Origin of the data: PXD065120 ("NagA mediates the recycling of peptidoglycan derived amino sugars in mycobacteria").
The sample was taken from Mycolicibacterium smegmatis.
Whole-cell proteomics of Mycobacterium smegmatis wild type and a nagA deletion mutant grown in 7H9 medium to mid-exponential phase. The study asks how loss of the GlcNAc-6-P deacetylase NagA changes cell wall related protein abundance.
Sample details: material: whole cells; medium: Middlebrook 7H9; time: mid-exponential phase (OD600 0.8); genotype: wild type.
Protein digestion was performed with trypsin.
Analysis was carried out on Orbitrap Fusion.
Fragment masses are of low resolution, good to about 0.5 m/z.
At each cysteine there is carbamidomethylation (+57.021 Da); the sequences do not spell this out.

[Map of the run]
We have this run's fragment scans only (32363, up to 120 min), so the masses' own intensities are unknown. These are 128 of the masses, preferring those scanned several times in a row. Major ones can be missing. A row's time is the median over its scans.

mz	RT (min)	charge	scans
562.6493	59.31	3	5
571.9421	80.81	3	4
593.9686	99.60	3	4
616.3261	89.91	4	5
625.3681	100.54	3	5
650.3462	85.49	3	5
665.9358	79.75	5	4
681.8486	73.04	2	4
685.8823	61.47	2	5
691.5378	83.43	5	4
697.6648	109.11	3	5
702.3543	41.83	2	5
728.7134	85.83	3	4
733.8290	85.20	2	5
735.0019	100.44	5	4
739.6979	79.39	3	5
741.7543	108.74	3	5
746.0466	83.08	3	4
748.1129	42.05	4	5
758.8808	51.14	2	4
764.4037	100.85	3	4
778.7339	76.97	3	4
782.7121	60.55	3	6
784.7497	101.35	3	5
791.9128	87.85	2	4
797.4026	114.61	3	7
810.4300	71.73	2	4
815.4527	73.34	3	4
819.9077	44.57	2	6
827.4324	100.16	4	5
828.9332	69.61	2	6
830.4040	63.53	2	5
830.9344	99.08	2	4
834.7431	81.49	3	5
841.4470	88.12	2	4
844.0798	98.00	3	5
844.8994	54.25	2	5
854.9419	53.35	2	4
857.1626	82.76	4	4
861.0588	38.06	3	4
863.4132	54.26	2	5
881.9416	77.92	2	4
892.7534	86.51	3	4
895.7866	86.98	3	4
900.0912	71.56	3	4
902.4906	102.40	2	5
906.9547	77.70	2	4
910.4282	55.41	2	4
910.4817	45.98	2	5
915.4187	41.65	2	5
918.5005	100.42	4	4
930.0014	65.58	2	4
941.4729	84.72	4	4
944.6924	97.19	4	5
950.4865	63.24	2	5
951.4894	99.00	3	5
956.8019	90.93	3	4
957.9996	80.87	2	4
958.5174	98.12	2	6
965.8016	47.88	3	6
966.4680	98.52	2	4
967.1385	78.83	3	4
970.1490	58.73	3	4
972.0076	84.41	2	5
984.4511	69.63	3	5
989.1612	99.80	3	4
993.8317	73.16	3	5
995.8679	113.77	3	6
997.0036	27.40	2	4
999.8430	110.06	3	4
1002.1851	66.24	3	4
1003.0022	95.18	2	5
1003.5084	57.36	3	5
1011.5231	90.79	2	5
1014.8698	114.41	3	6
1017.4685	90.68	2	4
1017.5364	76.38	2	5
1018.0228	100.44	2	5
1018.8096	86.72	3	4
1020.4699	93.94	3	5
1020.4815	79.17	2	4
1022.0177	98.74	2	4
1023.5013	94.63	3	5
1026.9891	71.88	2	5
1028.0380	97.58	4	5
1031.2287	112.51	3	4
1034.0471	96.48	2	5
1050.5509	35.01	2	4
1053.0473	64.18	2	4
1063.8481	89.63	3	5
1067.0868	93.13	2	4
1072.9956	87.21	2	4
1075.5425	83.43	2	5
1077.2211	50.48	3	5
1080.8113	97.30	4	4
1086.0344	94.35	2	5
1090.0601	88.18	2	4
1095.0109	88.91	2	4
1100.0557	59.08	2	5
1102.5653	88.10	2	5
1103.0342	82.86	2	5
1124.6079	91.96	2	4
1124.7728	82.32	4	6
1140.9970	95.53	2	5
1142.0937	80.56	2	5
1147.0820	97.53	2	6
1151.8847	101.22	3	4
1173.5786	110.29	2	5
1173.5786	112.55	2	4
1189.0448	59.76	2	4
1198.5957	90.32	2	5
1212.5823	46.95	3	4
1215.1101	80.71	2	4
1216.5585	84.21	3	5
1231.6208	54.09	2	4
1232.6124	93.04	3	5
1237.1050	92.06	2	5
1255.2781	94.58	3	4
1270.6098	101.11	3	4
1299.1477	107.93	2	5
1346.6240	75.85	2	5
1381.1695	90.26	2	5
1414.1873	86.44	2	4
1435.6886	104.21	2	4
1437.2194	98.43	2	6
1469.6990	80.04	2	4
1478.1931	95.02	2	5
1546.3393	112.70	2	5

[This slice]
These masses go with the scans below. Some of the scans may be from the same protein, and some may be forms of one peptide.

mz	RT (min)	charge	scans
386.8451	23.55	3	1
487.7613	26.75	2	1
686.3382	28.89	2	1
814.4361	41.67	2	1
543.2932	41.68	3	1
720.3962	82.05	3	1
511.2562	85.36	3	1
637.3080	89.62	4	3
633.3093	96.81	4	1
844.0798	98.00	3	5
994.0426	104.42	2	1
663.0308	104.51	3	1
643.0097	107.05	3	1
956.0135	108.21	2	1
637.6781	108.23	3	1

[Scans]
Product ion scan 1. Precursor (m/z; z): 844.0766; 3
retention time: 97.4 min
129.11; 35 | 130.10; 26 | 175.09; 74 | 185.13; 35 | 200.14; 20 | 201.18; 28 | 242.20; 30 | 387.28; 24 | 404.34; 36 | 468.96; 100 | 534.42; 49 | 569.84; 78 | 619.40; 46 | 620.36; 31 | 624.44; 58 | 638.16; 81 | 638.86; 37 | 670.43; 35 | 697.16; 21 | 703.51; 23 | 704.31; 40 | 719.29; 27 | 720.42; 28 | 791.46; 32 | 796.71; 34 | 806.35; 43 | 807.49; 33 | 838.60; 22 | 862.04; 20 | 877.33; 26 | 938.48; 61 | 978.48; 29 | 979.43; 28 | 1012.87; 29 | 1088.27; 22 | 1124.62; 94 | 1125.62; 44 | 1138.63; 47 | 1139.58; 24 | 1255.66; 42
Peptide candidates:
* RAETVLHEMAHMWFGDLVTMR (99%)
Ions assigned: 468.96 is b8²⁺ | 1124.62 is y9 | 638.16 is b16³⁺ or b11²⁺ | 569.84 is b10²⁺ | 175.09 is y1 | 938.48 is y8 | 534.42 is b9²⁺ | 1138.63 is b10 | 619.40 is y5 | 1125.62 is y9 iso1 | 1255.66 is y10 | 704.31 is b12²⁺ | 404.34 is b7²⁺ | 670.43 is b6 | 129.11 is a1 | 796.71 is b13²⁺ | 791.46 is y7 | 978.48 is y16-H2O²⁺ | 1012.87 is b17²⁺ | 1139.58 is b10 iso1 | 697.16 is y11²⁺ | 200.14 is a2

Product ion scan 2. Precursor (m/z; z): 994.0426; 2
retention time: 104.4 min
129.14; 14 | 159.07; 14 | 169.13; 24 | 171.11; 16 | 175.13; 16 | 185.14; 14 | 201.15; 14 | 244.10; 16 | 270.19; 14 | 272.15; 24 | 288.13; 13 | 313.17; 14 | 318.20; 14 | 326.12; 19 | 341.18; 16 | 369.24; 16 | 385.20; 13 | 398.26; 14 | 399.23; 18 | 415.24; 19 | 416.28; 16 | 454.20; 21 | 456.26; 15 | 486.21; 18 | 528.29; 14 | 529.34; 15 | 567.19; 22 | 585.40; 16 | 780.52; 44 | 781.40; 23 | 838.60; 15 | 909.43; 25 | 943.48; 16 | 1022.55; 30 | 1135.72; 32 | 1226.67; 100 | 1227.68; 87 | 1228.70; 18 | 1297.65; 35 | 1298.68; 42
Peptide candidates:
* VGDITVVAVTGTVDMLTAPK (90%)
Ions assigned: 272.15 is b3 | 567.19 is b6-H2O or y11²⁺ | 486.21 is b5 | 399.23 is y4-NH3 | 585.40 is b6 | 244.10 is y2 or a3 | 529.34 is y5 | 398.26 is y4-H2O | 129.14 is a2 or y1-H2O | 385.20 is b4

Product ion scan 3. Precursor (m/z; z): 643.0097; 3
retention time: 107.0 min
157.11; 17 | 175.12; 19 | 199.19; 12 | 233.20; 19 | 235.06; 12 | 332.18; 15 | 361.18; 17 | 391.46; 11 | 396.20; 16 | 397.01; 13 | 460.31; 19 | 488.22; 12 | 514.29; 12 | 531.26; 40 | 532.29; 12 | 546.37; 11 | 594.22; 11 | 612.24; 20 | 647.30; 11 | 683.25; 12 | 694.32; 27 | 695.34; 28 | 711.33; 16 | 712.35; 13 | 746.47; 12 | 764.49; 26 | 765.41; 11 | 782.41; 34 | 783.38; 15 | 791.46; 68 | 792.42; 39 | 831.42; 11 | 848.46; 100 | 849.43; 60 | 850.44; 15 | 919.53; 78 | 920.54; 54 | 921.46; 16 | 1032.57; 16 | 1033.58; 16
Peptide candidates:
* M(+15.99)STYLVALIAGPYAVWR (99%)
Ions assigned: 848.46 is y7 | 919.53 is y8 | 791.46 is y6 | 849.43 is y7 iso1 | 920.54 is y8 iso1 | 531.26 is y4 | 792.42 is y6 iso1 | 782.41 is b7 | 694.32 is y5 | 612.24 is b5 | 460.31 is y3 | 175.12 is y1 | 361.18 is y2 | 157.11 is y1-H2O | 396.20 is y6²⁺ | 711.33 is b6 | 1032.57 is y9 | 783.38 is b7 iso1 | 532.29 is y4 iso1 | 235.06 is b2 | 514.29 is y4-NH3 | 831.42 is y7-NH3 | 594.22 is b5-H2O

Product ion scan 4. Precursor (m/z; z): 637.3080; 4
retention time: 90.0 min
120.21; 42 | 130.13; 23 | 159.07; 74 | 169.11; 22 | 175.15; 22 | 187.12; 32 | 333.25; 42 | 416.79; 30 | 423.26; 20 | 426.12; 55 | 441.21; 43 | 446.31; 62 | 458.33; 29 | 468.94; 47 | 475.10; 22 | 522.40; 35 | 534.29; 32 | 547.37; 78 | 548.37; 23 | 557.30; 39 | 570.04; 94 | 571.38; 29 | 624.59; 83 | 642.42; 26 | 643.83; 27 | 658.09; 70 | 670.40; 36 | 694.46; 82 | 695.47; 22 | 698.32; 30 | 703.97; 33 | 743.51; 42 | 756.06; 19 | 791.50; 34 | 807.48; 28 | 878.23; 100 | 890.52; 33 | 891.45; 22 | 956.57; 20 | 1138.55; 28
Against scan 1, the neutral mass is about 15.99 Da heavier. Recurring here: scan 1's b6, b8²⁺, b9²⁺, b10, b10²⁺, b12²⁺ and y1.
Peptide candidates:
* RAETVLHEMAHMWFGDLVTM(+15.99)R (98%)
Ions assigned: 570.04 is b10²⁺ | 159.07 is imm(W) | 426.12 is b11³⁺ | 468.94 is b8²⁺ | 120.21 is imm(F) | 557.30 is b5 | 670.40 is b6 | 522.40 is y4 | 703.97 is b12²⁺ | 534.29 is b9²⁺ | 458.33 is b4 | 807.48 is y7 or b7 | 1138.55 is b10 | 642.42 is a6 | 175.15 is y1 | 956.57 is b16²⁺ | 423.26 is y3

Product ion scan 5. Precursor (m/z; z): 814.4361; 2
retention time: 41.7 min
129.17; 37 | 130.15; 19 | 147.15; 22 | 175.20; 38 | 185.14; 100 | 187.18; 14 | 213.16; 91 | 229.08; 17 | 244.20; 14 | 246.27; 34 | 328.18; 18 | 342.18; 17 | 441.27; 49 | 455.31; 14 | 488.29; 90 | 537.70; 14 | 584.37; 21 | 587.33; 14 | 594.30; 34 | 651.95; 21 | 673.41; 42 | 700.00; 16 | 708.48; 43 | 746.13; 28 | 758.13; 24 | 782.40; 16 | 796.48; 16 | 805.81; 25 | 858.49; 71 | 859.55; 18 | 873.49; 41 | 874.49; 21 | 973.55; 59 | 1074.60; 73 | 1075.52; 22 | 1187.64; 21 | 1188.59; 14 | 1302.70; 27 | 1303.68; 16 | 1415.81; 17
Peptide candidates:
* IVLDLTDGQGKPSER (99%)
Ions assigned: 185.14 is a2 | 213.16 is b2 | 488.29 is y4 | 1074.60 is y10 | 858.49 is y8 | 973.55 is y9 | 441.27 is b4 | 708.48 is y13²⁺ | 673.41 is y6 | 175.20 is y1 | 594.30 is y11²⁺ | 1302.70 is y12 | 805.81 is precursor-H2O²⁺ | 758.13 is y14²⁺ | 1075.52 is y10 iso1 | 651.95 is y12²⁺ | 1187.64 is y11 | 859.55 is y8 iso1 | 1415.81 is y13 | 1303.68 is y12 iso1 | 537.70 is y10²⁺ | 1188.59 is y11 iso1

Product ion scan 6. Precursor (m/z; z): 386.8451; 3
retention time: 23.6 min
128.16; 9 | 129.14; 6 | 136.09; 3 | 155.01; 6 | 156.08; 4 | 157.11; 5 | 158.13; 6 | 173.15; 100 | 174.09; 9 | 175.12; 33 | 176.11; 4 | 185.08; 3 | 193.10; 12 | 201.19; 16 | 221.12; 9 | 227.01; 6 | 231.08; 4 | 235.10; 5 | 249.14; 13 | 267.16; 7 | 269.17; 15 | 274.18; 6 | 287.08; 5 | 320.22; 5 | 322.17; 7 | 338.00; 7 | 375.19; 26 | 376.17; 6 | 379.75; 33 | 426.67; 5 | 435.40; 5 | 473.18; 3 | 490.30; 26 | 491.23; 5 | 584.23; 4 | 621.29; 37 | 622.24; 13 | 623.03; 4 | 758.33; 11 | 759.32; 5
Peptide candidates:
* SLAEHMDAER (99%)
Ions assigned: 173.15 is a2 | 621.29 is y5 | 379.75 is y6²⁺ | 175.12 is y1 | 375.19 is y3 | 490.30 is y4 | 201.19 is b2 | 622.24 is y5 iso1 | 758.33 is y6 | 158.13 is y1-NH3 | 376.17 is y3 iso1 | 491.23 is y4 iso1 | 157.11 is y1-H2O | 759.32 is y6 iso1 | 473.18 is y4-NH3

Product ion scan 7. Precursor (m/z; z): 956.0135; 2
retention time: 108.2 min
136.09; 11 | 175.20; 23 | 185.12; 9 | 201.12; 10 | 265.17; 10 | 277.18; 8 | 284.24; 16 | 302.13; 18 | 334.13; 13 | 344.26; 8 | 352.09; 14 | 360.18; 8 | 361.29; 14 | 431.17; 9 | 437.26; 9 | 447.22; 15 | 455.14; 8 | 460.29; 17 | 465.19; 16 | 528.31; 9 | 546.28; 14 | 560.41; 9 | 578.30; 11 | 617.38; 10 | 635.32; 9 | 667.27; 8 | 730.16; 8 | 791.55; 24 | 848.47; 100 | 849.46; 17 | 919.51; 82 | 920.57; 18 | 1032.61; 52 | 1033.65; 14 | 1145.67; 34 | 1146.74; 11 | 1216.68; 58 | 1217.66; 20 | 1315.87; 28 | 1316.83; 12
Against scan 3, this peptide measures about 15.99 Da lighter. The peaks in common include that scan's y1, y2, y3, y6, y7, y8 and y9.
Peptide candidates:
* MSTYLVALIAGPYAVWR (99%)
Ions assigned: 848.47 is y7 | 919.51 is y8 | 1216.68 is y11 | 1032.61 is y9 | 1145.67 is y10 | 1315.87 is y12 | 791.55 is y6 | 175.20 is y1 | 302.13 is b3-H2O | 920.57 is y8 iso1 | 849.46 is y7 iso1 | 460.29 is y3 | 465.19 is b4-H2O | 1033.65 is y9 iso1 | 361.29 is y2 | 1316.83 is y12 iso1 | 1146.74 is y10 iso1 | 136.09 is imm(Y) | 578.30 is b5-H2O | 201.12 is b2-H2O | 344.26 is y2-NH3 | 455.14 is a4

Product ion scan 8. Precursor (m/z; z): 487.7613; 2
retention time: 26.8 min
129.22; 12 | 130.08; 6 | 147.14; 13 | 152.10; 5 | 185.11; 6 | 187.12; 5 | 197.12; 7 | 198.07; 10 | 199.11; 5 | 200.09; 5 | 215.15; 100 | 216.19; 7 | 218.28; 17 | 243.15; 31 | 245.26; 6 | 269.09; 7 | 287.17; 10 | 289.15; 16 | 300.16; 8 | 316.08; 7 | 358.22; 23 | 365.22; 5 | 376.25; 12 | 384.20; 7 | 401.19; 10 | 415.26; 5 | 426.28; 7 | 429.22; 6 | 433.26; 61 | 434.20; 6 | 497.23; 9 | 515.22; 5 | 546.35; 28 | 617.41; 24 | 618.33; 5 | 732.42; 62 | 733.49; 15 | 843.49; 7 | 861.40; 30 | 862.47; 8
Peptide candidates:
* LEDAIGSAAK (99%)
Ions assigned: 215.15 is a2 | 732.42 is y8 | 433.26 is y5 | 243.15 is b2 | 861.40 is y9 | 546.35 is y6 | 617.41 is y7 | 358.22 is b3 | 218.28 is y2 | 289.15 is y3 | 733.49 is y8 iso1 | 147.14 is y1 | 129.22 is y1-H2O | 376.25 is y4 | 401.19 is a4 | 862.47 is y9 iso1 | 843.49 is y9-H2O | 434.20 is y5 iso1 | 429.22 is b4 | 618.33 is y7 iso1 | 415.26 is y5-H2O

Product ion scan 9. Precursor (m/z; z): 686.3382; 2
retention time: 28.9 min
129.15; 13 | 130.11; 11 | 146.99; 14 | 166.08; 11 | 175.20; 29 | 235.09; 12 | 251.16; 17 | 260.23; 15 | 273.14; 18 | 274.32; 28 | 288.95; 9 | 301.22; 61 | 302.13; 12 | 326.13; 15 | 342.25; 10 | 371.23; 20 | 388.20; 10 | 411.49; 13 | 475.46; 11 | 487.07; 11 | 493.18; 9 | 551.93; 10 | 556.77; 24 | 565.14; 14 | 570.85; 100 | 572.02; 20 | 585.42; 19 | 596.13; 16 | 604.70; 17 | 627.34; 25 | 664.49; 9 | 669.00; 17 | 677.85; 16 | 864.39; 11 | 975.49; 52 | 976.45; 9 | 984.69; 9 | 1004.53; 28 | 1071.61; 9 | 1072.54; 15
Peptide candidates:
* YHSFDHPVEIK (99%)
Ions assigned: 301.22 is b2 | 585.42 is y5 | 273.14 is a2 | 260.23 is y2 | 146.99 is y1 | 129.15 is y1-H2O | 388.20 is b3 | 1071.61 is y9 | 984.69 is y8

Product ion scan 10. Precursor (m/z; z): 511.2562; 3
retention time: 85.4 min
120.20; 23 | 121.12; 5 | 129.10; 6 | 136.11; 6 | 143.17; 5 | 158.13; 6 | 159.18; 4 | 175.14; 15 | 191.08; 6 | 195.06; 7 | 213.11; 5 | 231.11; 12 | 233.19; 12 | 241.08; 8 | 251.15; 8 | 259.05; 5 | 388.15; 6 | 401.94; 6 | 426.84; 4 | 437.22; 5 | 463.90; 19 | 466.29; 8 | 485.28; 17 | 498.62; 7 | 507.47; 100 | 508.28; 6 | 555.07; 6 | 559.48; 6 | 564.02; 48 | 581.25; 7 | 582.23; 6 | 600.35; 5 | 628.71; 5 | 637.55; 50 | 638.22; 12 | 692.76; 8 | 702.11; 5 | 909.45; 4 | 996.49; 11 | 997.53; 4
Peptide candidates:
* EEFLSGLRDYFR (99%)
Ions assigned: 507.47 is y8²⁺ | 637.55 is y10²⁺ | 564.02 is y9²⁺ | 120.20 is imm(F) | 463.90 is y7²⁺ | 485.28 is y3 | 175.14 is y1 | 231.11 is a2 | 996.49 is y8-NH3 | 241.08 is b2-H2O | 136.11 is imm(Y) | 158.13 is y1-NH3 | 388.15 is b3-H2O | 600.35 is y4 | 259.05 is b2 | 702.11 is y11²⁺ | 997.53 is y8-NH3 iso1 | 909.45 is y7-NH3

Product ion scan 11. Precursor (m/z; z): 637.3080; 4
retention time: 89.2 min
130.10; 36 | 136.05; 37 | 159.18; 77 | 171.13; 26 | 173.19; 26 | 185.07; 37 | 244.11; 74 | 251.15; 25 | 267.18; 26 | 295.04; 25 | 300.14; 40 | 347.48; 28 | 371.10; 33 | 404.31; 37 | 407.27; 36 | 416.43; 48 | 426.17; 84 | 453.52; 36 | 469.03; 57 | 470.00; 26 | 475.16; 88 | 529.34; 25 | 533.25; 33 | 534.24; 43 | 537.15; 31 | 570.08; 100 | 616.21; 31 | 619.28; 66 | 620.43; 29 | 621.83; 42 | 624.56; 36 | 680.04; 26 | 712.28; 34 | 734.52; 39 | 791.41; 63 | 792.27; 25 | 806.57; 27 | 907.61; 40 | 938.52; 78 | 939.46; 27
The same precursor as scan 4. A modification may sit on another residue here, which would move the fragments between the two sites. The peaks in common include scan 4's b9²⁺, b10²⁺ and b11³⁺.
Peptide candidates:
* RAETVLHEMAHM(+15.99)WFGDLVTMR (90%)
* RAETVLHEM(+15.99)AHMWFGDLVTMR (5%)
Ions assigned, assuming the first: 570.08 is b10²⁺ | 475.16 is b12³⁺ | 426.17 is b11³⁺ | 938.52 is y8 | 159.18 is imm(W) | 619.28 is y5 | 791.41 is y7 | 534.24 is b9²⁺ | 734.52 is y6 | 404.31 is b7²⁺ | 407.27 is y3 | 712.28 is b12²⁺ | 537.15 is b13³⁺ | 620.43 is y5 iso1 | 939.46 is y8 iso1 | 529.34 is a5 | 792.27 is y7 iso1

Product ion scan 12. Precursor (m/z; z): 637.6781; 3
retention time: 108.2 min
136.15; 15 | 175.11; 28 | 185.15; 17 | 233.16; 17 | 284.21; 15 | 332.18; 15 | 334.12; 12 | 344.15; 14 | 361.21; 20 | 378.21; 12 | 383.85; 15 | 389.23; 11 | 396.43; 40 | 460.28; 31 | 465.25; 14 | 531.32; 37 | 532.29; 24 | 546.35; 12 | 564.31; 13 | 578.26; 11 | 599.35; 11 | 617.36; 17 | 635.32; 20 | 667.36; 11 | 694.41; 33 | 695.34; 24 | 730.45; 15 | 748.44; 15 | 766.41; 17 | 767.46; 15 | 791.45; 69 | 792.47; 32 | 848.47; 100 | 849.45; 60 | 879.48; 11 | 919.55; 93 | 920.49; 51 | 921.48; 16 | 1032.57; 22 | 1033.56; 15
The same neutral mass as scan 7, at another charge and at about the same time. Recurring here: that scan's y1, y2, y3, y6, y7, y8 and y9.
Peptide candidates:
* MSTYLVALIAGPYAVWR (99%)
Ions assigned: 848.47 is y7 | 919.55 is y8 | 791.45 is y6 | 849.45 is y7 iso1 | 920.49 is y8 iso1 | 396.43 is y6²⁺ | 531.32 is y4 | 694.41 is y5 | 792.47 is y6 iso1 | 460.28 is y3 | 175.11 is y1 | 1032.57 is y9 | 361.21 is y2 | 766.41 is b7 | 383.85 is b7²⁺ | 1033.56 is y9 iso1 | 748.44 is b7-H2O | 136.15 is imm(Y) | 344.15 is y2-NH3 | 465.25 is b4-H2O | 667.36 is a6 | 578.26 is b5-H2O | 879.48 is b8

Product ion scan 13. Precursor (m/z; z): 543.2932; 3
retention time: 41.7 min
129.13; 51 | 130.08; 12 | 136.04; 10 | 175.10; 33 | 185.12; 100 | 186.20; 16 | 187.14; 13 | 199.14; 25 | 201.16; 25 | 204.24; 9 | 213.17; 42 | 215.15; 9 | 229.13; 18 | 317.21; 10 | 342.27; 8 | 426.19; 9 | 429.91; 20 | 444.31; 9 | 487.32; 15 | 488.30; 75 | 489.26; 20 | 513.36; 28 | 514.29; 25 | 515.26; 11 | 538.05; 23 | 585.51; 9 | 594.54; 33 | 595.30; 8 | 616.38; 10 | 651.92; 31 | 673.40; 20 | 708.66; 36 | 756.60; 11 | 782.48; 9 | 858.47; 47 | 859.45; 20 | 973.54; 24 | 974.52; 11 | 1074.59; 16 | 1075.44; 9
The same neutral mass as scan 5, at another charge and at about the same time. The peaks in common include that scan's y6, y8, y9, y10, y10²⁺, y11²⁺, y12²⁺ and y13²⁺.
Peptide candidates:
* IVLDLTDGQGKPSER (99%)
Ions assigned: 185.12 is a2 | 488.30 is y4 | 858.47 is y8 | 213.17 is b2 | 708.66 is y13²⁺ | 594.54 is y11²⁺ | 175.10 is y1 | 651.92 is y12²⁺ | 973.54 is y9 | 538.05 is y10²⁺ | 489.26 is y4 iso1 | 673.40 is y6 | 859.45 is y8 iso1 | 429.91 is y8²⁺ | 1074.59 is y10 | 487.32 is y9²⁺ | 974.52 is y9 iso1 | 616.38 is y5 | 1075.44 is y10 iso1 | 585.51 is y11-H2O²⁺

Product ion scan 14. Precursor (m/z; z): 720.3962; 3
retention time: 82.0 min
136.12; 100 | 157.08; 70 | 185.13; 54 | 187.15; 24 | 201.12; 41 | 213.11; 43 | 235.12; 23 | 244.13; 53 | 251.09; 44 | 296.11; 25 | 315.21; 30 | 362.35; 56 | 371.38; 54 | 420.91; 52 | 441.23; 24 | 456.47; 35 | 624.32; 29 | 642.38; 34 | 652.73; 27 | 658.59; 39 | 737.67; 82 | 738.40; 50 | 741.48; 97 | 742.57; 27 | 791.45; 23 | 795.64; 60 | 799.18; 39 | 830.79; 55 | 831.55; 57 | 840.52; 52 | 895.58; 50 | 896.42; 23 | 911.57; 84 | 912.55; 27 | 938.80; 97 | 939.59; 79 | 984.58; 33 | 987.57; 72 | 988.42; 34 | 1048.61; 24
Peptide candidates:
* RVGDITVVAVTGTVDM(+15.99)LTAPK (99%)
Ions assigned: 741.48 is b7 | 911.57 is b9 | 157.08 is b3²⁺ | 371.38 is b7²⁺ | 244.13 is y2 | 420.91 is b8²⁺ | 840.52 is b8 | 456.47 is b9²⁺ | 642.38 is b6 | 315.21 is y3 | 624.32 is b6-H2O | 912.55 is b9 iso1 | 296.11 is b3-NH3 | 1048.61 is y10 | 791.45 is y7

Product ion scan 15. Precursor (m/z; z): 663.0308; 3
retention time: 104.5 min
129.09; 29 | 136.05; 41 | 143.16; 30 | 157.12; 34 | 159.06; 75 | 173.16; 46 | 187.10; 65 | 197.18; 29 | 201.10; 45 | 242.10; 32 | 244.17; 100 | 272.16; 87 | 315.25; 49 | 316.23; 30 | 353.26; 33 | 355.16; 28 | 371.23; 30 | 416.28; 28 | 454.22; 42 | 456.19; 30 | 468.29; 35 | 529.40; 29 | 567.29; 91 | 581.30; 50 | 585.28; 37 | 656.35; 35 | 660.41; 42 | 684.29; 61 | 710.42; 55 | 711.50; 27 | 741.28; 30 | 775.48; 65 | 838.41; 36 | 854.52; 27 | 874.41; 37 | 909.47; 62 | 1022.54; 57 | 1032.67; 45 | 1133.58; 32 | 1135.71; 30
The same neutral mass as scan 2, in a different charge state and at about the same time. The peaks in common include scan 2's b3, b6 and y5.
Peptide candidates:
* VGDITVVAVTGTVDMLTAPK (99%)
Ions assigned: 244.17 is y2 or a3 | 567.29 is y11²⁺ | 272.16 is b3 | 775.48 is y7 | 684.29 is b7 | 315.25 is y3 | 1032.67 is y10 | 660.41 is y6 | 874.41 is y8 | 585.28 is b6 | 468.29 is b5-H2O | 157.12 is b2 | 1133.58 is y11 | 129.09 is a2 or y1-H2O | 529.40 is y5 | 416.28 is y4 | 854.52 is b9

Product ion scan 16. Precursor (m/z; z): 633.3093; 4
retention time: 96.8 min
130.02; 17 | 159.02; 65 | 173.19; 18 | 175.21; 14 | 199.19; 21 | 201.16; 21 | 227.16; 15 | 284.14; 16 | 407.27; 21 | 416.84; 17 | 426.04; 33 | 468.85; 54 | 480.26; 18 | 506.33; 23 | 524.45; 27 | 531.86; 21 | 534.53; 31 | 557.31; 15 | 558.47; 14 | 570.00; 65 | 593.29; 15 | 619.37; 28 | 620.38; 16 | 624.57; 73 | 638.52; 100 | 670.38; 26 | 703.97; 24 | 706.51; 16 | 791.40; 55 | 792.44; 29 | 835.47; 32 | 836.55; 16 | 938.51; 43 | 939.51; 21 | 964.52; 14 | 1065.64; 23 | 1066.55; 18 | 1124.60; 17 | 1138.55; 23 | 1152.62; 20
The same neutral mass as scan 1, in a different charge state. Shared peaks include scan 1's b10, b10²⁺, b12²⁺, y1, y5, y7, y8 and y9.
Peptide candidates:
* RAETVLHEMAHMWFGDLVTMR (99%)
Ions assigned: 638.52 is b11²⁺ | 159.02 is imm(W) | 570.00 is b10²⁺ | 791.40 is y7 | 468.85 is b8²⁺ | 938.51 is y8 | 426.04 is b11³⁺ | 534.53 is b9²⁺ | 792.44 is y7 iso1 | 619.37 is y5 | 670.38 is b6 | 703.97 is b12²⁺ | 1138.55 is b10 | 506.33 is y4 | 939.51 is y8 iso1 | 531.86 is b13³⁺ | 407.27 is y3 | 1124.60 is y9 | 557.31 is b5 | 175.21 is y1

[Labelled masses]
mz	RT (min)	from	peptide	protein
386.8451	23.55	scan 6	SLAEHMDAER	Aminopeptidase N (I7FI17)
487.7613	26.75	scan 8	LEDAIGSAAK	Anti-sigma factor antagonist (A0R5B0)
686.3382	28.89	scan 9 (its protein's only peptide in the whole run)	YHSFDHPVEIK	Aminopeptidase, putative (A0QUD3) (rests on one peptide)
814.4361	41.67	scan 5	IVLDLTDGQGKPSER	Aminopeptidase N (I7FI17)
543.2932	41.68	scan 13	IVLDLTDGQGKPSER	Aminopeptidase N (I7FI17)
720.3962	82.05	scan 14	RVGDITVVAVTGTVDM(+15.99)LTAPK	Anti-sigma factor antagonist (A0R5B0)
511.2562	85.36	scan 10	EEFLSGLRDYFR	Aminopeptidase N (I7FI17)
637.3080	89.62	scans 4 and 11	RAETVLHEMAHMWFGDLVTM(+15.99)R	Aminopeptidase N (I7FI17)
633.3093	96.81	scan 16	RAETVLHEMAHMWFGDLVTMR	Aminopeptidase N (I7FI17)
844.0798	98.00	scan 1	RAETVLHEMAHMWFGDLVTMR	Aminopeptidase N (I7FI17)
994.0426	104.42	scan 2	VGDITVVAVTGTVDMLTAPK	Anti-sigma factor antagonist (A0R5B0)
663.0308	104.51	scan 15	VGDITVVAVTGTVDMLTAPK	Anti-sigma factor antagonist (A0R5B0)
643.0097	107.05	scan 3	M(+15.99)STYLVALIAGPYAVWR	Aminopeptidase N (I7FI17)
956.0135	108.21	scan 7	MSTYLVALIAGPYAVWR	Aminopeptidase N (I7FI17)
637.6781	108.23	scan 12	MSTYLVALIAGPYAVWR	Aminopeptidase N (I7FI17)

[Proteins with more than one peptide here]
- Scans 1, 3, 4, 5, 6, 7, 10, 11, 12, 13 and 16: 5 peptides of Aminopeptidase N (MSMEI_4573, I7FI17). These scans cover residues 25-39, 189-205, 224-233, 297-317 and 406-417 of its 860 residues.
- Scans 2, 8, 14 and 15: 3 peptides of Anti-sigma factor antagonist (MSMEG_6127, A0R5B0). These scans cover residues 15-45 of its 119 residues.